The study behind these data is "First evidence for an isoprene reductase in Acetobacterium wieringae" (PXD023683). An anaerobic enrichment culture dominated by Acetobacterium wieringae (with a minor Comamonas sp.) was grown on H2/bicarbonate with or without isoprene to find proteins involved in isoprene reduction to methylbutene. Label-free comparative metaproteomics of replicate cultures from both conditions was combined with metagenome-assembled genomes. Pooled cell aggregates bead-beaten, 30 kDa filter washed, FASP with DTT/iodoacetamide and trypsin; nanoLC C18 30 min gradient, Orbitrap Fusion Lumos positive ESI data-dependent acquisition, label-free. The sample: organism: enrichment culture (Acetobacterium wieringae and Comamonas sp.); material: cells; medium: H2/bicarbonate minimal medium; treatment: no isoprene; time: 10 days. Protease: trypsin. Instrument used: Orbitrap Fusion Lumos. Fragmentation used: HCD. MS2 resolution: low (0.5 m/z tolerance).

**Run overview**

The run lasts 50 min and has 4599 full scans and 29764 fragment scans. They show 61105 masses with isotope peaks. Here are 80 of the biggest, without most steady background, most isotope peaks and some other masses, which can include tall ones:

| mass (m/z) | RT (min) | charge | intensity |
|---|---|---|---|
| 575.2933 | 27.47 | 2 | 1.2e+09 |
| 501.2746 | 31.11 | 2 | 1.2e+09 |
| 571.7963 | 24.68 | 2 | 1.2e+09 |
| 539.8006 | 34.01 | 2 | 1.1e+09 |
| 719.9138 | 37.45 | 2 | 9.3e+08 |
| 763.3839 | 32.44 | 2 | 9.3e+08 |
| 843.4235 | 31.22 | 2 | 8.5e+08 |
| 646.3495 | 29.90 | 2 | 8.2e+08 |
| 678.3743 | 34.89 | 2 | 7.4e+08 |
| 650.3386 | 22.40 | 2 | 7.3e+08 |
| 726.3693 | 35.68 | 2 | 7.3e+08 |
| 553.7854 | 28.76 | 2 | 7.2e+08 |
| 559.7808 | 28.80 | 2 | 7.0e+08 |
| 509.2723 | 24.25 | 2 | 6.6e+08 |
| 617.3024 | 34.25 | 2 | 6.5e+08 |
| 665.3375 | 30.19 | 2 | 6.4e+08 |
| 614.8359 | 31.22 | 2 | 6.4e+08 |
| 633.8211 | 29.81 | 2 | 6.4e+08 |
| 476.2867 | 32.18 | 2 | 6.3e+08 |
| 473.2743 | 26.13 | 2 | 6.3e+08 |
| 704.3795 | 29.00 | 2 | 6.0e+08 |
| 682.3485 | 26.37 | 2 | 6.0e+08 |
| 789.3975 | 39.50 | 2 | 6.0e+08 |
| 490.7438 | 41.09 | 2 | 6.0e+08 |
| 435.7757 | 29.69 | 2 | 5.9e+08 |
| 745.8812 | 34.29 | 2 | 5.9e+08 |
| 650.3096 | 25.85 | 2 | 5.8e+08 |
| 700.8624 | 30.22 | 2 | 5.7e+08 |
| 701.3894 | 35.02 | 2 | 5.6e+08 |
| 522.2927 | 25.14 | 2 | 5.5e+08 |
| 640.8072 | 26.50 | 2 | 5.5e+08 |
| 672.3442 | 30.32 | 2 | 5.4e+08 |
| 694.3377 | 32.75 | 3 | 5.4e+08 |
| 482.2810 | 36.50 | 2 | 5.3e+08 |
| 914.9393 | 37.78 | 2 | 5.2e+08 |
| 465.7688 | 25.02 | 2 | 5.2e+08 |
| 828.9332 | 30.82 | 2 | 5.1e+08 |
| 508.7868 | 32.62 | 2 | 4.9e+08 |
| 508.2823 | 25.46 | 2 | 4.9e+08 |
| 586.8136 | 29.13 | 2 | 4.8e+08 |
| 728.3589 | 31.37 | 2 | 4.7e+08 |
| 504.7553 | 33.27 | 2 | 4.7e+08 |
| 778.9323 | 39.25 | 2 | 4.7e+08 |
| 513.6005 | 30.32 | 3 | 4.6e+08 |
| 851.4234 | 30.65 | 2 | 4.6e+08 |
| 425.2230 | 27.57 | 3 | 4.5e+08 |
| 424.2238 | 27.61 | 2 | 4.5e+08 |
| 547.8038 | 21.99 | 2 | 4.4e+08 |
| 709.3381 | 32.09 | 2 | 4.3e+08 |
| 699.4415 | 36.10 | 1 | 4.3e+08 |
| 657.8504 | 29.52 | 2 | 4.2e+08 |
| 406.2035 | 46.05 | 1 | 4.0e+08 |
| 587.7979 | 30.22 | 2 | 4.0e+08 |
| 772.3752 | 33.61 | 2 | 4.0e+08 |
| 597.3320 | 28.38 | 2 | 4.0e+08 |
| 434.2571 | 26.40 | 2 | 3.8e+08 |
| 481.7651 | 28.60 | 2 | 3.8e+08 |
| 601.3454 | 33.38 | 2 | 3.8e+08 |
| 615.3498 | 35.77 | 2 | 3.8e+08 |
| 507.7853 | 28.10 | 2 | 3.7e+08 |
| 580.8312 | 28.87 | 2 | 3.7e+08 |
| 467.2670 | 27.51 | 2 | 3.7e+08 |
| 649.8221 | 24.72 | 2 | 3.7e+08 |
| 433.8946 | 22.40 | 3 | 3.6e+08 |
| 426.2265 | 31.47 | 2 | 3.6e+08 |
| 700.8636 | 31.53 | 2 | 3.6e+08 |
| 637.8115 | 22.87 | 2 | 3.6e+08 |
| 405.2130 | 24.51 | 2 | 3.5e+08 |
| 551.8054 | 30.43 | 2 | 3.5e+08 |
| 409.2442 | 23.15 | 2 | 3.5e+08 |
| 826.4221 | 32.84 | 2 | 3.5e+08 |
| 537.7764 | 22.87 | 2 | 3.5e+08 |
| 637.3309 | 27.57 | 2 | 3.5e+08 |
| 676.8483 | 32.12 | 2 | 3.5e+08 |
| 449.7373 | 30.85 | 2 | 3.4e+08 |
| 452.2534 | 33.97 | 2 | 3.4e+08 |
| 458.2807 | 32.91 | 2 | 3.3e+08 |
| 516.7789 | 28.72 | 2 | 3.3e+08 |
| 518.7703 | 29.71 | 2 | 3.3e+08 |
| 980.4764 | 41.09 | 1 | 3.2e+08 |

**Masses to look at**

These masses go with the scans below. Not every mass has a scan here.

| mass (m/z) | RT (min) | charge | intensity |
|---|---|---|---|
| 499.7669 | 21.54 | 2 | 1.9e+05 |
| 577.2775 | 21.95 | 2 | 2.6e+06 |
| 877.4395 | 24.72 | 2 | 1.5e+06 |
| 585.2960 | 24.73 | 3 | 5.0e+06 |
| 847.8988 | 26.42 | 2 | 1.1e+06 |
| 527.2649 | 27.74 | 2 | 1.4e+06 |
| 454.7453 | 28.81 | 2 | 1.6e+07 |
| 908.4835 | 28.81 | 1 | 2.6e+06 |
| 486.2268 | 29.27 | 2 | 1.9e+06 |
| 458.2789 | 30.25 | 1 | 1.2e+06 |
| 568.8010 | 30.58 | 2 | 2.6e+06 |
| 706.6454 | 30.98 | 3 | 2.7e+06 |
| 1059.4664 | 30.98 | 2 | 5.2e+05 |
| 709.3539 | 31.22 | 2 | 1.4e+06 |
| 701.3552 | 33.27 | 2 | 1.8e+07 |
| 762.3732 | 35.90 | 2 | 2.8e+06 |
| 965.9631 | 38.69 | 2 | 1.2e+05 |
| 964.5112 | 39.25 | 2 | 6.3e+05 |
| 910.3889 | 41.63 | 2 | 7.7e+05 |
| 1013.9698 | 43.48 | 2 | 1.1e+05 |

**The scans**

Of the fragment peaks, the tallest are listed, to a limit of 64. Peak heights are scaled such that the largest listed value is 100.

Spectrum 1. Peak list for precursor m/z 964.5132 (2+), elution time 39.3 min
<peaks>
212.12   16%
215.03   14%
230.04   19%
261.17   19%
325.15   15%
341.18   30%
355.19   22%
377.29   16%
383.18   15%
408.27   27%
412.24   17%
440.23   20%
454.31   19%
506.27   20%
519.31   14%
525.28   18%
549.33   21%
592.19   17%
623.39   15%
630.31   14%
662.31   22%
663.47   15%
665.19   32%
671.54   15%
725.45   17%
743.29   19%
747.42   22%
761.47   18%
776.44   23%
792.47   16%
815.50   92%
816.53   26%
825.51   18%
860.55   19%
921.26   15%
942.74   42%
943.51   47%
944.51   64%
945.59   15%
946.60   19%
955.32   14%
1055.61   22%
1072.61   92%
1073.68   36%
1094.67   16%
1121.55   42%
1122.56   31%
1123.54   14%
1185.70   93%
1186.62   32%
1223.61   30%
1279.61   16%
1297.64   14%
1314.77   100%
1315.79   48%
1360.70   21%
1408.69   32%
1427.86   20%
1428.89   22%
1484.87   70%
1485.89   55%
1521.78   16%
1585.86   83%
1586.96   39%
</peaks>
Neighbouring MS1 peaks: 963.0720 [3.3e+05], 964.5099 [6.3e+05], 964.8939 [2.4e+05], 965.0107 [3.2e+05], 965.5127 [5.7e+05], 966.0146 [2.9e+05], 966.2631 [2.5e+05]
Sequence: AASITGLEIQEPLVEMAR
Estimated confidence: 0.99
Alternative assignments: none
Peak annotations:
<peaks>
212.12   16% = b_3-H2O
215.03   14% = n/a
230.04   19% = b_3
261.17   19% = n/a
325.15   15% = b_4-H2O
341.18   30% = n/a
355.19   22% = n/a
377.29   16% = y_3
383.18   15% = n/a
408.27   27% = n/a
412.24   17% = n/a
440.23   20% = n/a
454.31   19% = n/a
506.27   20% = y_4
519.31   14% = n/a
525.28   18% = n/a
549.33   21% = n/a
592.19   17% = n/a
623.39   15% = n/a
630.31   14% = n/a
662.31   22% = n/a
663.47   15% = n/a
665.19   32% = n/a
671.54   15% = n/a
725.45   17% = b_8-H2O
743.29   19% = y_13++ or b_8
747.42   22% = n/a
761.47   18% = n/a
776.44   23% = n/a
792.47   16% = n/a
815.50   92% = y_7
816.53   26% = y_7 isotope
825.51   18% = n/a
860.55   19% = n/a
921.26   15% = n/a
942.74   42% = n/a
943.51   47% = n/a
944.51   64% = y_8
945.59   15% = y_8 isotope
946.60   19% = n/a
955.32   14% = n/a
1055.61   22% = y_9-NH3
1072.61   92% = y_9
1073.68   36% = y_9 isotope
1094.67   16% = n/a
1121.55   42% = n/a
1122.56   31% = n/a
1123.54   14% = n/a
1185.70   93% = y_10
1186.62   32% = y_10 isotope
1223.61   30% = n/a
1279.61   16% = n/a
1297.64   14% = n/a
1314.77   100% = y_11
1315.79   48% = y_11 isotope
1360.70   21% = n/a
1408.69   32% = n/a
1427.86   20% = y_12
1428.89   22% = y_12 isotope
1484.87   70% = y_13
1485.89   55% = y_13 isotope
1521.78   16% = n/a
1585.86   83% = y_14
1586.96   39% = y_14 isotope
</peaks>

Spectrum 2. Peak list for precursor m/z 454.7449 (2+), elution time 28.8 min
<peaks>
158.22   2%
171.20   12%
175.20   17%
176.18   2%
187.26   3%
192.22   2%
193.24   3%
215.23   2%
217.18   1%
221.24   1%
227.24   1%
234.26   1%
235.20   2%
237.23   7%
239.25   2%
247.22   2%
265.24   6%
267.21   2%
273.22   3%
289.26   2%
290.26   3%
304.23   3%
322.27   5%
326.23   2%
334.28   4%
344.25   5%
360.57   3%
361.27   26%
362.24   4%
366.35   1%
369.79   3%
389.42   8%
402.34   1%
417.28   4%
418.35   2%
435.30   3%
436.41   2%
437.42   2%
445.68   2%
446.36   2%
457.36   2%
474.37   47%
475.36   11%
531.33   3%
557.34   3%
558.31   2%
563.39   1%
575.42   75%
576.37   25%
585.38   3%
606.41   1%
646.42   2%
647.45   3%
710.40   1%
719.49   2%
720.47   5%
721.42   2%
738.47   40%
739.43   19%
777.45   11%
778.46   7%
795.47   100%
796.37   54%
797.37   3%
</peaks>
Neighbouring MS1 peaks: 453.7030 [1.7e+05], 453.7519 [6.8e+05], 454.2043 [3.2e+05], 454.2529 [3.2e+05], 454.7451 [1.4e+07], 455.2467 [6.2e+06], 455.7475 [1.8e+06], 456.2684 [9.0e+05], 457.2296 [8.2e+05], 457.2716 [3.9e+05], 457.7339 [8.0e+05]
Sequence: LGYTLADR
Estimated confidence: 0.99
Alternative assignments: none
Peak annotations:
<peaks>
158.22   2% = n/a
171.20   12% = b_2
175.20   17% = y_1
176.18   2% = n/a
187.26   3% = n/a
192.22   2% = n/a
193.24   3% = n/a
215.23   2% = n/a
217.18   1% = n/a
221.24   1% = n/a
227.24   1% = n/a
234.26   1% = n/a
235.20   2% = n/a
237.23   7% = n/a
239.25   2% = n/a
247.22   2% = n/a
265.24   6% = n/a
267.21   2% = n/a
273.22   3% = y_2-NH3
289.26   2% = n/a
290.26   3% = y_2
304.23   3% = n/a
322.27   5% = n/a
326.23   2% = n/a
334.28   4% = b_3
344.25   5% = y_3-NH3
360.57   3% = n/a
361.27   26% = y_3
362.24   4% = y_3 isotope
366.35   1% = n/a
369.79   3% = y_6++
389.42   8% = y_7-H2O++
402.34   1% = n/a
417.28   4% = b_4-H2O
418.35   2% = b_4-H2O isotope
435.30   3% = b_4
436.41   2% = n/a
437.42   2% = n/a
445.68   2% = n/a
446.36   2% = n/a
457.36   2% = n/a
474.37   47% = y_4
475.36   11% = y_4 isotope
531.33   3% = n/a
557.34   3% = y_5-H2O
558.31   2% = n/a
563.39   1% = n/a
575.42   75% = y_5
576.37   25% = y_5 isotope
585.38   3% = n/a
606.41   1% = n/a
646.42   2% = n/a
647.45   3% = n/a
710.40   1% = n/a
719.49   2% = n/a
720.47   5% = y_6-H2O
721.42   2% = n/a
738.47   40% = y_6
739.43   19% = y_6 isotope
777.45   11% = y_7-H2O
778.46   7% = n/a
795.47   100% = y_7
796.37   54% = y_7 isotope
797.37   3% = n/a
</peaks>

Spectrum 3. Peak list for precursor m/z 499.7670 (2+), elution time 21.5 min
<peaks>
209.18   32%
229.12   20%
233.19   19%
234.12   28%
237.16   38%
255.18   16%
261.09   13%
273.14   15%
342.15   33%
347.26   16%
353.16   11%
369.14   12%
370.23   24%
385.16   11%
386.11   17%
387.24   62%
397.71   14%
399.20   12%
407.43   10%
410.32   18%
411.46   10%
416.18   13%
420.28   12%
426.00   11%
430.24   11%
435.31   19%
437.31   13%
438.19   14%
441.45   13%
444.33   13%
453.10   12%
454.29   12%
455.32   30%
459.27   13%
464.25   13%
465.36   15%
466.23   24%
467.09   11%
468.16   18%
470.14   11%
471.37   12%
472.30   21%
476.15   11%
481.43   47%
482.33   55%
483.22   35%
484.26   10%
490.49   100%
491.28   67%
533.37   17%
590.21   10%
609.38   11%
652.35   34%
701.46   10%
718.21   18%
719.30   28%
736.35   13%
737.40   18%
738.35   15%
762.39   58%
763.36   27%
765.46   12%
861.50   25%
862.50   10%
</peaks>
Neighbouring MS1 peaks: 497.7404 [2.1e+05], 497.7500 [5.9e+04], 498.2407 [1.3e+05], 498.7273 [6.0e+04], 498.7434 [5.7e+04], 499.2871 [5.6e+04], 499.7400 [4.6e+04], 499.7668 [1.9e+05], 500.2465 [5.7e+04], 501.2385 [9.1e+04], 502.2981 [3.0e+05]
Sequence: HVTQADLSK
Estimated confidence: 0.95
Alternative assignments: none
Peak annotations:
<peaks>
209.18   32% = a_2
229.12   20% = n/a
233.19   19% = n/a
234.12   28% = y_2
237.16   38% = b_2
255.18   16% = n/a
261.09   13% = n/a
273.14   15% = n/a
342.15   33% = n/a
347.26   16% = y_3
353.16   11% = n/a
369.14   12% = n/a
370.23   24% = n/a
385.16   11% = n/a
386.11   17% = n/a
387.24   62% = n/a
397.71   14% = n/a
399.20   12% = n/a
407.43   10% = n/a
410.32   18% = n/a
411.46   10% = n/a
416.18   13% = n/a
420.28   12% = n/a
426.00   11% = n/a
430.24   11% = n/a
435.31   19% = n/a
437.31   13% = n/a
438.19   14% = n/a
441.45   13% = n/a
444.33   13% = n/a
453.10   12% = n/a
454.29   12% = n/a
455.32   30% = n/a
459.27   13% = n/a
464.25   13% = n/a
465.36   15% = n/a
466.23   24% = b_4
467.09   11% = n/a
468.16   18% = n/a
470.14   11% = n/a
471.37   12% = n/a
472.30   21% = n/a
476.15   11% = n/a
481.43   47% = n/a
482.33   55% = n/a
483.22   35% = n/a
484.26   10% = n/a
490.49   100% = prec-H2O++
491.28   67% = n/a
533.37   17% = y_5
590.21   10% = n/a
609.38   11% = n/a
652.35   34% = b_6
701.46   10% = n/a
718.21   18% = n/a
719.30   28% = n/a
736.35   13% = n/a
737.40   18% = n/a
738.35   15% = n/a
762.39   58% = y_7
763.36   27% = y_7 isotope
765.46   12% = b_7
861.50   25% = y_8
862.50   10% = y_8 isotope
</peaks>

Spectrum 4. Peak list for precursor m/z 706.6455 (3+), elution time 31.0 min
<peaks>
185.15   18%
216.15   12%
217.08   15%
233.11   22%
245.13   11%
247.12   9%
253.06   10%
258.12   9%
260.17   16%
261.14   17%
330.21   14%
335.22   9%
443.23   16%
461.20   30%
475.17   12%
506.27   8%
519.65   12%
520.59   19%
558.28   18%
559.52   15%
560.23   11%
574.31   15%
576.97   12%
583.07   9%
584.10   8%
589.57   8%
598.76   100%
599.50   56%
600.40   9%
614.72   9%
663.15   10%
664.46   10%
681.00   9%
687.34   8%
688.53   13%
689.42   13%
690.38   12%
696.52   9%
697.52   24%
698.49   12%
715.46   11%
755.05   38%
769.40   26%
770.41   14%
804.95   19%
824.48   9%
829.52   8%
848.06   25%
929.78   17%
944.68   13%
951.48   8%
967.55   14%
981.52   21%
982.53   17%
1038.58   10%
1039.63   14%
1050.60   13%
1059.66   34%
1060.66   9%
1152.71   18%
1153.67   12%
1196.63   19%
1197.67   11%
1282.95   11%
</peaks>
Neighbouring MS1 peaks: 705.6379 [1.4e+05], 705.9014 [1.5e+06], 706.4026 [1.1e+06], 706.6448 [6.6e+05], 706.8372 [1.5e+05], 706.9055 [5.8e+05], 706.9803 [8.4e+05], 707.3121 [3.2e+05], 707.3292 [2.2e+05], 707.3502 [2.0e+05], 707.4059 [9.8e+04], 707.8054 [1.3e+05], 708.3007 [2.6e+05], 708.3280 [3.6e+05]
Sequence: EMYSVFNEHPDPNPDAQK
Estimated confidence: 0.99
Alternative assignments: none
Peak annotations:
<peaks>
185.15   18% = n/a
216.15   12% = n/a
217.08   15% = n/a
233.11   22% = a_2
245.13   11% = n/a
247.12   9% = n/a
253.06   10% = n/a
258.12   9% = y_2-NH3
260.17   16% = n/a
261.14   17% = b_2
330.21   14% = n/a
335.22   9% = n/a
443.23   16% = n/a
461.20   30% = y_4
475.17   12% = n/a
506.27   8% = n/a
519.65   12% = n/a
520.59   19% = n/a
558.28   18% = y_5
559.52   15% = n/a
560.23   11% = n/a
574.31   15% = n/a
576.97   12% = n/a
583.07   9% = n/a
584.10   8% = n/a
589.57   8% = n/a
598.76   100% = n/a
599.50   56% = n/a
600.40   9% = n/a
614.72   9% = n/a
663.15   10% = n/a
664.46   10% = n/a
681.00   9% = n/a
687.34   8% = n/a
688.53   13% = n/a
689.42   13% = n/a
690.38   12% = n/a
696.52   9% = n/a
697.52   24% = n/a
698.49   12% = n/a
715.46   11% = n/a
755.05   38% = y_13++
769.40   26% = y_7
770.41   14% = y_7 isotope
804.95   19% = n/a
824.48   9% = n/a
829.52   8% = b_14++
848.06   25% = y_15++
929.78   17% = y_16++
944.68   13% = n/a
951.48   8% = n/a
967.55   14% = n/a
981.52   21% = y_9
982.53   17% = y_9 isotope
1038.58   10% = n/a
1039.63   14% = n/a
1050.60   13% = n/a
1059.66   34% = n/a
1060.66   9% = n/a
1152.71   18% = n/a
1153.67   12% = n/a
1196.63   19% = n/a
1197.67   11% = n/a
1282.95   11% = n/a
</peaks>

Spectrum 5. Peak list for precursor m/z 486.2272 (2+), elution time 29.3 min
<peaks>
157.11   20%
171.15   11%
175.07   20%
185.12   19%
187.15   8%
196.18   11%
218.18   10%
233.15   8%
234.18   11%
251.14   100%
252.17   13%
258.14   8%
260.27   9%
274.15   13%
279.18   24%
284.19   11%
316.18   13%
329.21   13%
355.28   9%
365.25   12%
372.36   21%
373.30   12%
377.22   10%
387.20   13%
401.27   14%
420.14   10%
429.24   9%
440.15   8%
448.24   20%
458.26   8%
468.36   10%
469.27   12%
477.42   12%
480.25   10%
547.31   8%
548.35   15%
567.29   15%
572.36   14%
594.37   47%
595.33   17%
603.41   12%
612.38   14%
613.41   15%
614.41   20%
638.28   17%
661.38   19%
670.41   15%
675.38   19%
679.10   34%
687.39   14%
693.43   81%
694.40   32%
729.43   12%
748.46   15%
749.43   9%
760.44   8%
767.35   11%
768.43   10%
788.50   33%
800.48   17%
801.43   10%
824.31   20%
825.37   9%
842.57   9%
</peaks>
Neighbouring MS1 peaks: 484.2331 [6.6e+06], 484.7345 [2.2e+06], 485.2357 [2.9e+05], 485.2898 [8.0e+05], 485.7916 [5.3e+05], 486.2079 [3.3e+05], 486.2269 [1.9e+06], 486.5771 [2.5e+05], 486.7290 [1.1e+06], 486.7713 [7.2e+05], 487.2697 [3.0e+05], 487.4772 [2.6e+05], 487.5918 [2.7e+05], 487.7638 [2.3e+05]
Sequence: DYVNDFAK
Estimated confidence: 0.95
Alternative assignments: none
Peak annotations:
<peaks>
157.11   20% = n/a
171.15   11% = n/a
175.07   20% = n/a
185.12   19% = n/a
187.15   8% = n/a
196.18   11% = n/a
218.18   10% = y_2
233.15   8% = n/a
234.18   11% = n/a
251.14   100% = a_2
252.17   13% = n/a
258.14   8% = n/a
260.27   9% = n/a
274.15   13% = n/a
279.18   24% = b_2
284.19   11% = n/a
316.18   13% = n/a
329.21   13% = n/a
355.28   9% = n/a
365.25   12% = y_3
372.36   21% = n/a
373.30   12% = n/a
377.22   10% = n/a
387.20   13% = n/a
401.27   14% = n/a
420.14   10% = n/a
429.24   9% = n/a
440.15   8% = n/a
448.24   20% = n/a
458.26   8% = n/a
468.36   10% = n/a
469.27   12% = n/a
477.42   12% = prec-H2O++
480.25   10% = y_4
547.31   8% = n/a
548.35   15% = n/a
567.29   15% = n/a
572.36   14% = n/a
594.37   47% = y_5
595.33   17% = y_5 isotope
603.41   12% = n/a
612.38   14% = n/a
613.41   15% = n/a
614.41   20% = n/a
638.28   17% = n/a
661.38   19% = n/a
670.41   15% = n/a
675.38   19% = n/a
679.10   34% = n/a
687.39   14% = n/a
693.43   81% = y_6
694.40   32% = y_6 isotope
729.43   12% = n/a
748.46   15% = n/a
749.43   9% = n/a
760.44   8% = n/a
767.35   11% = n/a
768.43   10% = n/a
788.50   33% = n/a
800.48   17% = n/a
801.43   10% = n/a
824.31   20% = n/a
825.37   9% = n/a
842.57   9% = n/a
</peaks>

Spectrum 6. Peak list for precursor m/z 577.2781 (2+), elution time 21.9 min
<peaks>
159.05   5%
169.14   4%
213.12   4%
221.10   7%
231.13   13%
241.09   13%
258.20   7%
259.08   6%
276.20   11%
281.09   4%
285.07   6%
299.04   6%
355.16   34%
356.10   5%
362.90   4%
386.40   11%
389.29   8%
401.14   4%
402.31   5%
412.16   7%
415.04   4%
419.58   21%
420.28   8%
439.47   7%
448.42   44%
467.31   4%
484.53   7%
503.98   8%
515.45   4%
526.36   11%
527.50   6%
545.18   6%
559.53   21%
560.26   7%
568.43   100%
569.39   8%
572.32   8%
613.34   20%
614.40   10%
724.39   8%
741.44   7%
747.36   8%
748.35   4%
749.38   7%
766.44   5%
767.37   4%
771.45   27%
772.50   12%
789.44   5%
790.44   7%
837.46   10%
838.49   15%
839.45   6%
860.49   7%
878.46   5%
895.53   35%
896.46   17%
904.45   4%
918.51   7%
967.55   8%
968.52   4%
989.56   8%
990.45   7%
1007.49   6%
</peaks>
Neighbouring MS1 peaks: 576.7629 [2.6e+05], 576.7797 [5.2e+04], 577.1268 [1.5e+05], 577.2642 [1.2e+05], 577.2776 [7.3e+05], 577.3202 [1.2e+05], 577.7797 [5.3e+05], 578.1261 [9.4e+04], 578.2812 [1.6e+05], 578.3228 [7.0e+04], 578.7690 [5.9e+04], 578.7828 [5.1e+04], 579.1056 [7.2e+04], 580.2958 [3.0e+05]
Sequence: EEGPQSHLEK
Estimated confidence: 0.99
Alternative assignments: none
Peak annotations:
<peaks>
159.05   5% = n/a
169.14   4% = n/a
213.12   4% = n/a
221.10   7% = n/a
231.13   13% = a_2
241.09   13% = b_2-H2O
258.20   7% = y_2-H2O
259.08   6% = n/a
276.20   11% = y_2
281.09   4% = n/a
285.07   6% = n/a
299.04   6% = n/a
355.16   34% = n/a
356.10   5% = n/a
362.90   4% = n/a
386.40   11% = n/a
389.29   8% = y_3
401.14   4% = n/a
402.31   5% = n/a
412.16   7% = n/a
415.04   4% = n/a
419.58   21% = n/a
420.28   8% = n/a
439.47   7% = n/a
448.42   44% = y_8++
467.31   4% = n/a
484.53   7% = n/a
503.98   8% = y_9-H2O++
515.45   4% = n/a
526.36   11% = y_4
527.50   6% = n/a
545.18   6% = n/a
559.53   21% = n/a
560.26   7% = n/a
568.43   100% = prec-H2O++
569.39   8% = n/a
572.32   8% = n/a
613.34   20% = y_5
614.40   10% = y_5 isotope
724.39   8% = y_6-NH3
741.44   7% = y_6
747.36   8% = b_7-H2O
748.35   4% = n/a
749.38   7% = n/a
766.44   5% = n/a
767.37   4% = n/a
771.45   27% = n/a
772.50   12% = n/a
789.44   5% = n/a
790.44   7% = n/a
837.46   10% = n/a
838.49   15% = y_7
839.45   6% = y_7 isotope
860.49   7% = b_8-H2O
878.46   5% = n/a
895.53   35% = y_8
896.46   17% = y_8 isotope
904.45   4% = n/a
918.51   7% = n/a
967.55   8% = n/a
968.52   4% = n/a
989.56   8% = b_9-H2O
990.45   7% = n/a
1007.49   6% = n/a
</peaks>

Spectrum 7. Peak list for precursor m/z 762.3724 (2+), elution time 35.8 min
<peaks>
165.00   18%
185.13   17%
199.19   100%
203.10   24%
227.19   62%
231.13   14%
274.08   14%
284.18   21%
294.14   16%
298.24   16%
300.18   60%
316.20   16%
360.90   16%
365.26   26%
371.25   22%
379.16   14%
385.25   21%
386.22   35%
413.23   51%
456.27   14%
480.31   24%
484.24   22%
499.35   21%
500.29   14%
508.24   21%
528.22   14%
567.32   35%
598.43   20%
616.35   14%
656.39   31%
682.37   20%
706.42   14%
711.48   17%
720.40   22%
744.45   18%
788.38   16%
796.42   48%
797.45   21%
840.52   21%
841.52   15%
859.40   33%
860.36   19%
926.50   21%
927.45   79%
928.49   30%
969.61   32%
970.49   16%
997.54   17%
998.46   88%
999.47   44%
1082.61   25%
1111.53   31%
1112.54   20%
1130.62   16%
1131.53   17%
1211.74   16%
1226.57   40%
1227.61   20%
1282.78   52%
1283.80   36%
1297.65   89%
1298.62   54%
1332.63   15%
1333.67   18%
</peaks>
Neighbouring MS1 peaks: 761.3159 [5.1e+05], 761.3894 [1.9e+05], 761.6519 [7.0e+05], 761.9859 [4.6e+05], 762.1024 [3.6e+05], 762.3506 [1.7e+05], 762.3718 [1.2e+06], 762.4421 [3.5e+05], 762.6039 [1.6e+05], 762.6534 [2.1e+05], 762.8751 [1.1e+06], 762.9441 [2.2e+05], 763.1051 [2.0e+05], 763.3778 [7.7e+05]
Sequence: ILADLAMNDSN[Deamidated]AFK
Estimated confidence: 0.98
Alternative assignments: none
Peak annotations:
<peaks>
165.00   18% = n/a
185.13   17% = n/a
199.19   100% = a_2
203.10   24% = n/a
227.19   62% = b_2
231.13   14% = n/a
274.08   14% = n/a
284.18   21% = n/a
294.14   16% = y_2
298.24   16% = b_3
300.18   60% = n/a
316.20   16% = n/a
360.90   16% = n/a
365.26   26% = y_3
371.25   22% = n/a
379.16   14% = n/a
385.25   21% = a_4
386.22   35% = n/a
413.23   51% = b_4
456.27   14% = n/a
480.31   24% = y_4
484.24   22% = n/a
499.35   21% = n/a
500.29   14% = n/a
508.24   21% = n/a
528.22   14% = n/a
567.32   35% = y_5
598.43   20% = n/a
616.35   14% = n/a
656.39   31% = n/a
682.37   20% = y_6
706.42   14% = n/a
711.48   17% = n/a
720.40   22% = n/a
744.45   18% = n/a
788.38   16% = n/a
796.42   48% = y_7
797.45   21% = y_7 isotope
840.52   21% = n/a
841.52   15% = n/a
859.40   33% = n/a
860.36   19% = n/a
926.50   21% = n/a
927.45   79% = y_8
928.49   30% = y_8 isotope
969.61   32% = n/a
970.49   16% = n/a
997.54   17% = n/a
998.46   88% = y_9
999.47   44% = y_9 isotope
1082.61   25% = n/a
1111.53   31% = y_10
1112.54   20% = y_10 isotope
1130.62   16% = n/a
1131.53   17% = a_11
1211.74   16% = n/a
1226.57   40% = y_11
1227.61   20% = y_11 isotope
1282.78   52% = n/a
1283.80   36% = n/a
1297.65   89% = y_12
1298.62   54% = y_12 isotope
1332.63   15% = n/a
1333.67   18% = n/a
</peaks>

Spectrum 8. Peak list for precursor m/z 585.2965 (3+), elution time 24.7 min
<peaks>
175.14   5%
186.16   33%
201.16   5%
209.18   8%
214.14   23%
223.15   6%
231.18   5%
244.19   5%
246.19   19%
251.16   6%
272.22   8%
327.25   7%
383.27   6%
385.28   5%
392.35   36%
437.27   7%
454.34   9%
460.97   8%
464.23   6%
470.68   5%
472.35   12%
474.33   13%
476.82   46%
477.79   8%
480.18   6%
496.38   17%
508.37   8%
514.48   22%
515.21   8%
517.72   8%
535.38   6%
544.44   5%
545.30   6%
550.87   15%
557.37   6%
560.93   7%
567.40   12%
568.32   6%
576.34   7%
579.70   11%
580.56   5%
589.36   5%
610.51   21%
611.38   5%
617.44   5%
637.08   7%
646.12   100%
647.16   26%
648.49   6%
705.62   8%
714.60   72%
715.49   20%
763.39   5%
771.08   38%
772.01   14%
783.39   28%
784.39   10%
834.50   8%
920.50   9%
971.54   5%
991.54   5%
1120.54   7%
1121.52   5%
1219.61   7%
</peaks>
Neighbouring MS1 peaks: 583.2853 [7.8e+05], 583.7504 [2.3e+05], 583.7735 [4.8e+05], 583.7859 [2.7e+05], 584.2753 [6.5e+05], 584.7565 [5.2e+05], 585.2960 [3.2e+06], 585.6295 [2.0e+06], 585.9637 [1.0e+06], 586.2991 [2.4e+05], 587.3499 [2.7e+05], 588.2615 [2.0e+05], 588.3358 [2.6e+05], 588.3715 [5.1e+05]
Sequence: NVIHAVEAHHGDVEAR
Estimated confidence: 0.99
Alternative assignments: none
Peak annotations:
<peaks>
175.14   5% = y_1
186.16   33% = a_2
201.16   5% = n/a
209.18   8% = n/a
214.14   23% = b_2
223.15   6% = n/a
231.18   5% = n/a
244.19   5% = n/a
246.19   19% = y_2
251.16   6% = n/a
272.22   8% = n/a
327.25   7% = b_3
383.27   6% = n/a
385.28   5% = n/a
392.35   36% = y_7++
437.27   7% = n/a
454.34   9% = n/a
460.97   8% = n/a
464.23   6% = b_4
470.68   5% = n/a
472.35   12% = n/a
474.33   13% = y_4
476.82   46% = y_13+++
477.79   8% = n/a
480.18   6% = n/a
496.38   17% = y_9++
508.37   8% = n/a
514.48   22% = y_14+++
515.21   8% = n/a
517.72   8% = n/a
535.38   6% = b_5
544.44   5% = n/a
545.30   6% = n/a
550.87   15% = n/a
557.37   6% = n/a
560.93   7% = y_10++
567.40   12% = n/a
568.32   6% = n/a
576.34   7% = n/a
579.70   11% = prec-H2O+++
580.56   5% = n/a
589.36   5% = y_5
610.51   21% = y_11++
611.38   5% = n/a
617.44   5% = b_6-NH3
637.08   7% = n/a
646.12   100% = y_12++
647.16   26% = n/a
648.49   6% = n/a
705.62   8% = n/a
714.60   72% = y_13++
715.49   20% = n/a
763.39   5% = b_7
771.08   38% = y_14++
772.01   14% = n/a
783.39   28% = y_7
784.39   10% = y_7 isotope
834.50   8% = b_8
920.50   9% = y_8
971.54   5% = b_9
991.54   5% = y_9
1120.54   7% = y_10
1121.52   5% = y_10 isotope
1219.61   7% = y_11
</peaks>

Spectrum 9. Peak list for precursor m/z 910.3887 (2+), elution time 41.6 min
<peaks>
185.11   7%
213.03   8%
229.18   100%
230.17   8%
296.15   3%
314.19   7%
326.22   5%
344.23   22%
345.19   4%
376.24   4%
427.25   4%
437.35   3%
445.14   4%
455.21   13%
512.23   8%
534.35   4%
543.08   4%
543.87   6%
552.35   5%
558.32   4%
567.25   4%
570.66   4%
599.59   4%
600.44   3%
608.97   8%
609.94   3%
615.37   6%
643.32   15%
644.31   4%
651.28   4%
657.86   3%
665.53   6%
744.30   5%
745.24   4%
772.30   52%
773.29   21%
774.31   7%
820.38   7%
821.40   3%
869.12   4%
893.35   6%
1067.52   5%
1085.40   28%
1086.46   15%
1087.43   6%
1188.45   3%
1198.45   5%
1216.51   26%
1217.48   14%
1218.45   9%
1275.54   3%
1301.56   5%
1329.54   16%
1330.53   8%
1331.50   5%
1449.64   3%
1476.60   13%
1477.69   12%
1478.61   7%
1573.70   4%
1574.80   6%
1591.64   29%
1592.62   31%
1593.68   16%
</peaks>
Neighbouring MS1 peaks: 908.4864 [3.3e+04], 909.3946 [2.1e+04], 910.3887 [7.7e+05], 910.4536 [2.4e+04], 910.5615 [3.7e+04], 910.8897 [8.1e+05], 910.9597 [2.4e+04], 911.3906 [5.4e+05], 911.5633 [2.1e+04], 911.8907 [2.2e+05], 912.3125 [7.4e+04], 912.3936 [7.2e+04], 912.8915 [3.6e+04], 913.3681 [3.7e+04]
Sequence: GMEHGMEPTDMLFDPL
Estimated confidence: 0.99
Alternative assignments: none
Peak annotations:
<peaks>
185.11   7% = n/a
213.03   8% = n/a
229.18   100% = y_2
230.17   8% = n/a
296.15   3% = n/a
314.19   7% = n/a
326.22   5% = y_3-H2O
344.23   22% = y_3
345.19   4% = n/a
376.24   4% = n/a
427.25   4% = a_4
437.35   3% = n/a
445.14   4% = n/a
455.21   13% = b_4
512.23   8% = b_5
534.35   4% = n/a
543.08   4% = n/a
543.87   6% = n/a
552.35   5% = n/a
558.32   4% = n/a
567.25   4% = n/a
570.66   4% = n/a
599.59   4% = n/a
600.44   3% = n/a
608.97   8% = n/a
609.94   3% = n/a
615.37   6% = a_6
643.32   15% = b_6
644.31   4% = b_6 isotope
651.28   4% = n/a
657.86   3% = n/a
665.53   6% = n/a
744.30   5% = a_7
745.24   4% = n/a
772.30   52% = b_7
773.29   21% = b_7 isotope
774.31   7% = n/a
820.38   7% = n/a
821.40   3% = n/a
869.12   4% = n/a
893.35   6% = n/a
1067.52   5% = b_10-H2O
1085.40   28% = b_10
1086.46   15% = b_10 isotope
1087.43   6% = n/a
1188.45   3% = a_11
1198.45   5% = b_11-H2O
1216.51   26% = b_11
1217.48   14% = b_11 isotope
1218.45   9% = n/a
1275.54   3% = n/a
1301.56   5% = a_12
1329.54   16% = b_12
1330.53   8% = b_12 isotope
1331.50   5% = n/a
1449.64   3% = n/a
1476.60   13% = b_13
1477.69   12% = b_13 isotope
1478.61   7% = n/a
1573.70   4% = b_14-H2O
1574.80   6% = n/a
1591.64   29% = b_14
1592.62   31% = b_14 isotope
1593.68   16% = n/a
</peaks>

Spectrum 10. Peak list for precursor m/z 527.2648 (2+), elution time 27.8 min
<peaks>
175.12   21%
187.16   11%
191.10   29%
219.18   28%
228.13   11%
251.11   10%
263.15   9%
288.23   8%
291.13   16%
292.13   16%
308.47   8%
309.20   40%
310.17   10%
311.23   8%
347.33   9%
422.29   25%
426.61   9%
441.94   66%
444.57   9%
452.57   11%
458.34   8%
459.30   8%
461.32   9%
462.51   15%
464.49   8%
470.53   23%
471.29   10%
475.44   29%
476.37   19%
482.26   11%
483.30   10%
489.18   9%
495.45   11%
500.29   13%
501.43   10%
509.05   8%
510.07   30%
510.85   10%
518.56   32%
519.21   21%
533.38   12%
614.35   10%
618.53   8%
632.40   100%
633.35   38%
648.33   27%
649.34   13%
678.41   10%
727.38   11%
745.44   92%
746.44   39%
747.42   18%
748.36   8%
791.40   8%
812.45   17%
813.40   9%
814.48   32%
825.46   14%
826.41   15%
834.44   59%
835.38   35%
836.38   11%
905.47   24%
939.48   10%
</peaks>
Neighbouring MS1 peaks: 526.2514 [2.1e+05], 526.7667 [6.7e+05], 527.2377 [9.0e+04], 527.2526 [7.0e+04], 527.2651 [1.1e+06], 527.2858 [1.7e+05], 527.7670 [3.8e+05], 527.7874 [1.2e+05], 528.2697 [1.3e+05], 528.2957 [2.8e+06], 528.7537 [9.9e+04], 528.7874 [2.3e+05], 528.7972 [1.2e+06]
Sequence: NGHLGVWDR
Estimated confidence: 0.98
Alternative assignments: none
Peak annotations:
<peaks>
175.12   21% = y_1
187.16   11% = n/a
191.10   29% = n/a
219.18   28% = n/a
228.13   11% = n/a
251.11   10% = n/a
263.15   9% = n/a
288.23   8% = y_4++
291.13   16% = b_3-H2O
292.13   16% = n/a
308.47   8% = n/a
309.20   40% = b_3
310.17   10% = n/a
311.23   8% = n/a
347.33   9% = n/a
422.29   25% = b_4
426.61   9% = n/a
441.94   66% = y_7++
444.57   9% = n/a
452.57   11% = n/a
458.34   8% = n/a
459.30   8% = n/a
461.32   9% = b_5-H2O
462.51   15% = n/a
464.49   8% = n/a
470.53   23% = y_8++
471.29   10% = n/a
475.44   29% = n/a
476.37   19% = n/a
482.26   11% = n/a
483.30   10% = n/a
489.18   9% = n/a
495.45   11% = n/a
500.29   13% = n/a
501.43   10% = n/a
509.05   8% = n/a
510.07   30% = n/a
510.85   10% = n/a
518.56   32% = prec-H2O++
519.21   21% = n/a
533.38   12% = n/a
614.35   10% = y_5-H2O
618.53   8% = n/a
632.40   100% = y_5
633.35   38% = y_5 isotope
648.33   27% = n/a
649.34   13% = n/a
678.41   10% = n/a
727.38   11% = n/a
745.44   92% = y_6
746.44   39% = y_6 isotope
747.42   18% = n/a
748.36   8% = n/a
791.40   8% = n/a
812.45   17% = n/a
813.40   9% = n/a
814.48   32% = n/a
825.46   14% = n/a
826.41   15% = n/a
834.44   59% = n/a
835.38   35% = n/a
836.38   11% = n/a
905.47   24% = n/a
939.48   10% = y_8
</peaks>

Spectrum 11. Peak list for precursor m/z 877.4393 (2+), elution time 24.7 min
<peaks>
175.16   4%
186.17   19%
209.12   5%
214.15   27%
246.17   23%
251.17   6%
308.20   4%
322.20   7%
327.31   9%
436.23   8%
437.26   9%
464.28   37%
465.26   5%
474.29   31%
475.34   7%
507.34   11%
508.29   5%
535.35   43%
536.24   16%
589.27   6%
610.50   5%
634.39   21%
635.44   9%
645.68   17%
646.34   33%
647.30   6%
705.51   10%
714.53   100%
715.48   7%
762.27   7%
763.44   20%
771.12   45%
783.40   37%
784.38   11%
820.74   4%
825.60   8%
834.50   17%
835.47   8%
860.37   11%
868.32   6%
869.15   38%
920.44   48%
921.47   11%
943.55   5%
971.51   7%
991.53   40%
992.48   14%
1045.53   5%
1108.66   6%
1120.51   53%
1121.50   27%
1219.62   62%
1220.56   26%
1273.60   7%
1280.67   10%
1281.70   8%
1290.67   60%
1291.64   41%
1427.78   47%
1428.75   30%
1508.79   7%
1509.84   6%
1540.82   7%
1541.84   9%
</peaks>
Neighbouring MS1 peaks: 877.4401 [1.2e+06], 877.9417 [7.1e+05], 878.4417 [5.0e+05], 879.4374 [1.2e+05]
The same neutral mass as scan 8, at another charge and at about the same time. Recurring here: scan 8's y_7, y_8, y_9, y_10, y_11, y_11++, y_13++ and y_14++.
Sequence: NVIHAVEAHHGDVEAR
Estimated confidence: 0.99
Alternative assignments: none
Peak annotations:
<peaks>
175.16   4% = y_1
186.17   19% = a_2
209.12   5% = n/a
214.15   27% = b_2
246.17   23% = y_2
251.17   6% = n/a
308.20   4% = n/a
322.20   7% = n/a
327.31   9% = b_3
436.23   8% = a_4
437.26   9% = n/a
464.28   37% = b_4
465.26   5% = b_4 isotope
474.29   31% = y_4
475.34   7% = y_4 isotope
507.34   11% = a_5
508.29   5% = n/a
535.35   43% = b_5
536.24   16% = b_5 isotope
589.27   6% = y_5
610.50   5% = y_11++
634.39   21% = b_6
635.44   9% = b_6 isotope
645.68   17% = n/a
646.34   33% = y_6
647.30   6% = y_6 isotope
705.51   10% = y_13-H2O++
714.53   100% = y_13++
715.48   7% = n/a
762.27   7% = n/a
763.44   20% = b_7
771.12   45% = y_14++
783.40   37% = y_7
784.38   11% = y_7 isotope
820.74   4% = y_15++
825.60   8% = n/a
834.50   17% = b_8
835.47   8% = b_8 isotope
860.37   11% = n/a
868.32   6% = prec-H2O++
869.15   38% = n/a
920.44   48% = y_8
921.47   11% = y_8 isotope
943.55   5% = a_9
971.51   7% = b_9
991.53   40% = y_9
992.48   14% = y_9 isotope
1045.53   5% = n/a
1108.66   6% = b_10
1120.51   53% = y_10
1121.50   27% = y_10 isotope
1219.62   62% = y_11
1220.56   26% = y_11 isotope
1273.60   7% = y_12-NH3
1280.67   10% = b_12
1281.70   8% = b_12 isotope
1290.67   60% = y_12
1291.64   41% = y_12 isotope
1427.78   47% = y_13
1428.75   30% = y_13 isotope
1508.79   7% = b_14
1509.84   6% = b_14 isotope
1540.82   7% = y_14
1541.84   9% = y_14 isotope
</peaks>

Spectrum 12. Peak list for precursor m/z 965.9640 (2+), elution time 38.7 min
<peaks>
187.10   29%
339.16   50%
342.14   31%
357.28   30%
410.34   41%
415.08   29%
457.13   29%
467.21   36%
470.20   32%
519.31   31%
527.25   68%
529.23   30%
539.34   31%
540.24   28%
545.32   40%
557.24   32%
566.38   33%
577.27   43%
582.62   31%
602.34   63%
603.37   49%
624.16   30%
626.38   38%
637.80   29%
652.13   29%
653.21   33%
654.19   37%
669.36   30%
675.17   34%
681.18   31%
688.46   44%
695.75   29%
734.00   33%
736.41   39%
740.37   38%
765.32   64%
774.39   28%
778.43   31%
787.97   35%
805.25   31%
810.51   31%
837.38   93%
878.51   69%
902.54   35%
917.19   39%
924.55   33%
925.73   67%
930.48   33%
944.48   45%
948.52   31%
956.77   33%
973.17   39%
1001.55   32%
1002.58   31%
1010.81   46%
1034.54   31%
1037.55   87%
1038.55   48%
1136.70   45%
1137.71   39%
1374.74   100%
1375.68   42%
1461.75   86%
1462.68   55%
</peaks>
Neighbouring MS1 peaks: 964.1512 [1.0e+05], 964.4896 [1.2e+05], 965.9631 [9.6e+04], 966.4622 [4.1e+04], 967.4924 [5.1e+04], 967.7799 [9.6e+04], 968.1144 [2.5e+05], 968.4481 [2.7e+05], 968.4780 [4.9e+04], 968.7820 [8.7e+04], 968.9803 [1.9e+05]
Sequence: DPGSISPYIASTFYAADR
Estimated confidence: 0.85
Alternative assignments: none
Peak annotations:
<peaks>
187.10   29% = n/a
339.16   50% = b_4-H2O
342.14   31% = n/a
357.28   30% = b_4
410.34   41% = n/a
415.08   29% = y_4-NH3
457.13   29% = n/a
467.21   36% = n/a
470.20   32% = b_5
519.31   31% = n/a
527.25   68% = n/a
529.23   30% = n/a
539.34   31% = b_6-H2O
540.24   28% = n/a
545.32   40% = n/a
557.24   32% = b_6
566.38   33% = n/a
577.27   43% = n/a
582.62   31% = n/a
602.34   63% = n/a
603.37   49% = n/a
624.16   30% = n/a
626.38   38% = n/a
637.80   29% = n/a
652.13   29% = n/a
653.21   33% = n/a
654.19   37% = b_7
669.36   30% = n/a
675.17   34% = n/a
681.18   31% = n/a
688.46   44% = n/a
695.75   29% = n/a
734.00   33% = n/a
736.41   39% = n/a
740.37   38% = n/a
765.32   64% = n/a
774.39   28% = n/a
778.43   31% = n/a
787.97   35% = y_14++
805.25   31% = n/a
810.51   31% = n/a
837.38   93% = n/a
878.51   69% = n/a
902.54   35% = n/a
917.19   39% = n/a
924.55   33% = n/a
925.73   67% = n/a
930.48   33% = y_8 or b_9
944.48   45% = n/a
948.52   31% = n/a
956.77   33% = prec-H2O++
973.17   39% = n/a
1001.55   32% = y_9
1002.58   31% = n/a
1010.81   46% = n/a
1034.54   31% = n/a
1037.55   87% = n/a
1038.55   48% = n/a
1136.70   45% = n/a
1137.71   39% = n/a
1374.74   100% = y_12
1375.68   42% = y_12 isotope
1461.75   86% = y_13
1462.68   55% = y_13 isotope
</peaks>

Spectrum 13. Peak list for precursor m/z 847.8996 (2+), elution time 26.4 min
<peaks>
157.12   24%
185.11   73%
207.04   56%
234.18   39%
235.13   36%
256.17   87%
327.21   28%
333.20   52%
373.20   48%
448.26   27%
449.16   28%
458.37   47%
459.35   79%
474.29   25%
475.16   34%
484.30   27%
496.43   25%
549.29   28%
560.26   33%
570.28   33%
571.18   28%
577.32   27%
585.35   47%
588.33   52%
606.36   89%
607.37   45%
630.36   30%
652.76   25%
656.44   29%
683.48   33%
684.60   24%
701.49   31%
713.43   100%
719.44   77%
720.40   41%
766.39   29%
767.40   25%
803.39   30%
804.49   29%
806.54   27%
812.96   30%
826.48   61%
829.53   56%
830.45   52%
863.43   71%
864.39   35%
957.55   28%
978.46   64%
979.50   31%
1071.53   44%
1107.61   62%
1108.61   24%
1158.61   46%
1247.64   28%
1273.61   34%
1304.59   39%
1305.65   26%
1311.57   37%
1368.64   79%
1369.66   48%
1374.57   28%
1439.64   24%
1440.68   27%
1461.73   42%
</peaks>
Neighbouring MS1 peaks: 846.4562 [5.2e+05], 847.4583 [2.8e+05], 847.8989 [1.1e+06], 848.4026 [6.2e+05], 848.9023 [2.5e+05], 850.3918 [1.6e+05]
Sequence: IAAAGGM[Oxidation]EDGSIGTDVSK
Estimated confidence: 0.99
Alternative assignments: none
Peak annotations:
<peaks>
157.12   24% = a_2
185.11   73% = b_2
207.04   56% = n/a
234.18   39% = y_2
235.13   36% = n/a
256.17   87% = b_3
327.21   28% = b_4
333.20   52% = y_3
373.20   48% = n/a
448.26   27% = y_4
449.16   28% = n/a
458.37   47% = n/a
459.35   79% = n/a
474.29   25% = n/a
475.16   34% = n/a
484.30   27% = n/a
496.43   25% = n/a
549.29   28% = y_5
560.26   33% = n/a
570.28   33% = b_7-H2O
571.18   28% = n/a
577.32   27% = n/a
585.35   47% = n/a
588.33   52% = b_7
606.36   89% = y_6
607.37   45% = y_6 isotope
630.36   30% = n/a
652.76   25% = n/a
656.44   29% = y_13++
683.48   33% = n/a
684.60   24% = n/a
701.49   31% = n/a
713.43   100% = n/a
719.44   77% = y_7
720.40   41% = y_7 isotope
766.39   29% = n/a
767.40   25% = n/a
803.39   30% = n/a
804.49   29% = n/a
806.54   27% = y_8
812.96   30% = n/a
826.48   61% = n/a
829.53   56% = n/a
830.45   52% = n/a
863.43   71% = y_9
864.39   35% = y_9 isotope
957.55   28% = n/a
978.46   64% = y_10
979.50   31% = y_10 isotope
1071.53   44% = b_12-H2O
1107.61   62% = y_11
1108.61   24% = y_11 isotope
1158.61   46% = n/a
1247.64   28% = b_14
1273.61   34% = n/a
1304.59   39% = n/a
1305.65   26% = n/a
1311.57   37% = y_13
1368.64   79% = y_14
1369.66   48% = y_14 isotope
1374.57   28% = n/a
1439.64   24% = y_15
1440.68   27% = y_15 isotope
1461.73   42% = b_16
</peaks>

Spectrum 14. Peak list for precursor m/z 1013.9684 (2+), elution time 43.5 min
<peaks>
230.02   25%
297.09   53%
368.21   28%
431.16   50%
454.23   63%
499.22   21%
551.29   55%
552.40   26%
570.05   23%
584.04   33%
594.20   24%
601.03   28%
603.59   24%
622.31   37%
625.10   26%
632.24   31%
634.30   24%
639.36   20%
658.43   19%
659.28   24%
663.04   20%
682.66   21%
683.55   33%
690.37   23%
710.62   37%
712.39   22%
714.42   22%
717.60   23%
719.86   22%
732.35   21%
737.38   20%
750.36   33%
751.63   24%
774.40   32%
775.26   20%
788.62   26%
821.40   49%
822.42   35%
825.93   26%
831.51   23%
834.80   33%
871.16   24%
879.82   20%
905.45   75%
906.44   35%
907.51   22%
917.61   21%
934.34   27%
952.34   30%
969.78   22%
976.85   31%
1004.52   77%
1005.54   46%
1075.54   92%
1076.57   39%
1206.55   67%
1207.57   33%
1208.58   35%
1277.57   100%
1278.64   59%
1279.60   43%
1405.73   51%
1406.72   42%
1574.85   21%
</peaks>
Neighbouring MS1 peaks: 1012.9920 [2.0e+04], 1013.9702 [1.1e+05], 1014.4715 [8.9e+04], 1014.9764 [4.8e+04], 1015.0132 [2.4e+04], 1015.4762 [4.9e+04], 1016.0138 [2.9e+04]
Sequence: [Gln->pyro-Glu]-QIGGDPAQAMAVMDEVAQGR
Estimated confidence: 0.99
Alternative assignments: none
Peak annotations:
<peaks>
230.02   25% = n/a
297.09   53% = n/a
368.21   28% = n/a
431.16   50% = y_4
454.23   63% = b_5
499.22   21% = n/a
551.29   55% = b_6
552.40   26% = b_6 isotope
570.05   23% = n/a
584.04   33% = n/a
594.20   24% = n/a
601.03   28% = n/a
603.59   24% = n/a
622.31   37% = b_7
625.10   26% = n/a
632.24   31% = n/a
634.30   24% = n/a
639.36   20% = y_12++
658.43   19% = n/a
659.28   24% = y_6
663.04   20% = n/a
682.66   21% = n/a
683.55   33% = n/a
690.37   23% = n/a
710.62   37% = n/a
712.39   22% = n/a
714.42   22% = n/a
717.60   23% = n/a
719.86   22% = n/a
732.35   21% = b_8-H2O
737.38   20% = n/a
750.36   33% = b_8
751.63   24% = n/a
774.40   32% = y_7
775.26   20% = y_7 isotope
788.62   26% = n/a
821.40   49% = b_9
822.42   35% = n/a
825.93   26% = n/a
831.51   23% = n/a
834.80   33% = n/a
871.16   24% = n/a
879.82   20% = n/a
905.45   75% = y_8
906.44   35% = y_8 isotope
907.51   22% = n/a
917.61   21% = n/a
934.34   27% = b_10-H2O
952.34   30% = b_10
969.78   22% = n/a
976.85   31% = n/a
1004.52   77% = y_9
1005.54   46% = y_9 isotope
1075.54   92% = y_10
1076.57   39% = y_10 isotope
1206.55   67% = y_11
1207.57   33% = y_11 isotope
1208.58   35% = n/a
1277.57   100% = y_12
1278.64   59% = y_12 isotope
1279.60   43% = n/a
1405.73   51% = y_13
1406.72   42% = y_13 isotope
1574.85   21% = n/a
</peaks>

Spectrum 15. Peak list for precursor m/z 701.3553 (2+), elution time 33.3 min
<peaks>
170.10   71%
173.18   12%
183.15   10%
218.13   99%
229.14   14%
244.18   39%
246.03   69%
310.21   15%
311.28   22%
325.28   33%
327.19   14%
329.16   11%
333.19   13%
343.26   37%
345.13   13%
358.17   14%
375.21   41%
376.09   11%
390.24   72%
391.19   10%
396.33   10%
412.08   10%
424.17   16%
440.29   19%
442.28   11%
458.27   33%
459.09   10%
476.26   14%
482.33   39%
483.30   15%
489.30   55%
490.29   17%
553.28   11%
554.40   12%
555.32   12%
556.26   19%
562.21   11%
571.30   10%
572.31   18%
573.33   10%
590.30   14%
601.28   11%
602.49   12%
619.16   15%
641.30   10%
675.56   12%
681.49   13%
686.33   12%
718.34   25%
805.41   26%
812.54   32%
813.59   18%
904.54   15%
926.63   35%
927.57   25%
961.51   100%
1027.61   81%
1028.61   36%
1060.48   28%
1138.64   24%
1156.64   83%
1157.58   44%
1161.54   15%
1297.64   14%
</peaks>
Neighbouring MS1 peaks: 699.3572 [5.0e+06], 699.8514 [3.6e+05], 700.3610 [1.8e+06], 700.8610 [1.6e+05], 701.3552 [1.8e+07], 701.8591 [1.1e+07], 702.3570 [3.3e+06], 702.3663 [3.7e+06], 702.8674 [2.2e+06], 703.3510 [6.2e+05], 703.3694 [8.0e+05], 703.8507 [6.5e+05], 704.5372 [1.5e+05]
Sequence: NMETNIPIVGDAK
Estimated confidence: 0.99
Alternative assignments: none
Peak annotations:
<peaks>
170.10   71% = n/a
173.18   12% = n/a
183.15   10% = n/a
218.13   99% = y_2 or a_2
229.14   14% = b_2-NH3
244.18   39% = n/a
246.03   69% = b_2
310.21   15% = n/a
311.28   22% = n/a
325.28   33% = n/a
327.19   14% = n/a
329.16   11% = n/a
333.19   13% = y_3
343.26   37% = n/a
345.13   13% = n/a
358.17   14% = b_3-NH3
375.21   41% = b_3
376.09   11% = b_3 isotope
390.24   72% = y_4
391.19   10% = y_4 isotope
396.33   10% = n/a
412.08   10% = n/a
424.17   16% = n/a
440.29   19% = n/a
442.28   11% = n/a
458.27   33% = b_4-H2O
459.09   10% = n/a
476.26   14% = b_4
482.33   39% = n/a
483.30   15% = n/a
489.30   55% = y_5
490.29   17% = y_5 isotope
553.28   11% = n/a
554.40   12% = n/a
555.32   12% = n/a
556.26   19% = n/a
562.21   11% = a_5
571.30   10% = n/a
572.31   18% = b_5-H2O
573.33   10% = n/a
590.30   14% = b_5
601.28   11% = n/a
602.49   12% = y_6
619.16   15% = n/a
641.30   10% = n/a
675.56   12% = n/a
681.49   13% = n/a
686.33   12% = b_6-NH3
718.34   25% = n/a
805.41   26% = n/a
812.54   32% = y_8
813.59   18% = y_8 isotope
904.54   15% = n/a
926.63   35% = y_9
927.57   25% = y_9 isotope
961.51   100% = n/a
1027.61   81% = y_10
1028.61   36% = y_10 isotope
1060.48   28% = n/a
1138.64   24% = y_11-H2O
1156.64   83% = y_11
1157.58   44% = y_11 isotope
1161.54   15% = n/a
1297.64   14% = n/a
</peaks>

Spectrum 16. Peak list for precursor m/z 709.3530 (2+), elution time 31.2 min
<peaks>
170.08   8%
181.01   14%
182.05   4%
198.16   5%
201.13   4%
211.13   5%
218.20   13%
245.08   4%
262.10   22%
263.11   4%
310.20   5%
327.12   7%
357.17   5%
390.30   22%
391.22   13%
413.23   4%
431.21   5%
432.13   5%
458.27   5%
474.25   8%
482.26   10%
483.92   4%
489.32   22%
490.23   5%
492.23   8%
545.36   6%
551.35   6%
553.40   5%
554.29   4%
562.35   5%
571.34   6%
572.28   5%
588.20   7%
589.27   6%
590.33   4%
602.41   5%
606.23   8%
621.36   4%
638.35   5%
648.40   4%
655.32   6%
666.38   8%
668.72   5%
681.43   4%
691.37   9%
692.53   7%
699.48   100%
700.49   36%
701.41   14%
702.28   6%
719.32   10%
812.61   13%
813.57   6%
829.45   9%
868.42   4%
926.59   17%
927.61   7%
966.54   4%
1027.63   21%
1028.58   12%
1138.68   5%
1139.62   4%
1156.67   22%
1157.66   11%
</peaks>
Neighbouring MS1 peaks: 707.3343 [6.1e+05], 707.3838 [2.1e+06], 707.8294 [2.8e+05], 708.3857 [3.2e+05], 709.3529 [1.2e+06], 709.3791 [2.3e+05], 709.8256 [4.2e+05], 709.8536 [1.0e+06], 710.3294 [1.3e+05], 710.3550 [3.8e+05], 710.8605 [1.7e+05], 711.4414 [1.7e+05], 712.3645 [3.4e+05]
Compared with scan 15, the neutral mass is about 16.00 Da heavier. Shared peaks include that scan's y_4, y_5, y_6, y_8, y_9, y_10 and y_11. Shifted by that mass: that scan's b_2 to 262.10, b_3 to 391.22, b_4 to 492.23, b_5 to 606.23.
Sequence: NM[Oxidation]ETNIPIVGDAK
Estimated confidence: 0.99
Alternative assignments: none
Peak annotations:
<peaks>
170.08   8% = n/a
181.01   14% = n/a
182.05   4% = n/a
198.16   5% = n/a
201.13   4% = y_2-NH3
211.13   5% = n/a
218.20   13% = y_2
245.08   4% = b_2-NH3
262.10   22% = b_2
263.11   4% = n/a
310.20   5% = n/a
327.12   7% = n/a
357.17   5% = n/a
390.30   22% = y_4
391.22   13% = b_3
413.23   4% = n/a
431.21   5% = n/a
432.13   5% = n/a
458.27   5% = n/a
474.25   8% = b_4-H2O
482.26   10% = n/a
483.92   4% = n/a
489.32   22% = y_5
490.23   5% = y_5 isotope
492.23   8% = b_4
545.36   6% = n/a
551.35   6% = n/a
553.40   5% = n/a
554.29   4% = n/a
562.35   5% = n/a
571.34   6% = n/a
572.28   5% = n/a
588.20   7% = b_5-H2O
589.27   6% = n/a
590.33   4% = n/a
602.41   5% = y_6
606.23   8% = b_5
621.36   4% = n/a
638.35   5% = n/a
648.40   4% = n/a
655.32   6% = n/a
666.38   8% = n/a
668.72   5% = n/a
681.43   4% = y_7-H2O
691.37   9% = a_6
692.53   7% = n/a
699.48   100% = y_7
700.49   36% = n/a
701.41   14% = n/a
702.28   6% = n/a
719.32   10% = b_6
812.61   13% = y_8
813.57   6% = y_8 isotope
829.45   9% = n/a
868.42   4% = n/a
926.59   17% = y_9
927.61   7% = y_9 isotope
966.54   4% = n/a
1027.63   21% = y_10
1028.58   12% = b_9
1138.68   5% = y_11-H2O
1139.62   4% = n/a
1156.67   22% = y_11
1157.66   11% = y_11 isotope
</peaks>

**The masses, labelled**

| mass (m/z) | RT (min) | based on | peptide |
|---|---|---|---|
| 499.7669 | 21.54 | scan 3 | HVTQADLSK |
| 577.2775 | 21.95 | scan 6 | EEGPQSHLEK |
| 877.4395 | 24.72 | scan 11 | NVIHAVEAHHGDVEAR |
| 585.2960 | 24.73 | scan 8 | NVIHAVEAHHGDVEAR |
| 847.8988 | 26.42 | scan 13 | IAAAGGM[Oxidation]EDGSIGTDVSK |
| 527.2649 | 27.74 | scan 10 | NGHLGVWDR |
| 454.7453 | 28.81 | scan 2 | LGYTLADR |
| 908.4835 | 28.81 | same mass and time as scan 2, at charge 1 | LGYTLADR |
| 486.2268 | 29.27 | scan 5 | DYVNDFAK |
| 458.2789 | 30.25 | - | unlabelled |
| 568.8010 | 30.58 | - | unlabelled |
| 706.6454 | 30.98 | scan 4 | EMYSVFNEHPDPNPDAQK |
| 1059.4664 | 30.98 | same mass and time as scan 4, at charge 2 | EMYSVFNEHPDPNPDAQK |
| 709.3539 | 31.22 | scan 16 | NM[Oxidation]ETNIPIVGDAK |
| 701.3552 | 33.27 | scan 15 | NMETNIPIVGDAK |
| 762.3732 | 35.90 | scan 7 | ILADLAMNDSN[Deamidated]AFK |
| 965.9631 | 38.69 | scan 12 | DPGSISPYIASTFYAADR |
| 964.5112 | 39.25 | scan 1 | AASITGLEIQEPLVEMAR |
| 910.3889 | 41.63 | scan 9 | GMEHGMEPTDMLFDPL |
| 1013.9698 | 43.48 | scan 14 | [Gln->pyro-Glu]-QIGGDPAQAMAVMDEVAQGR |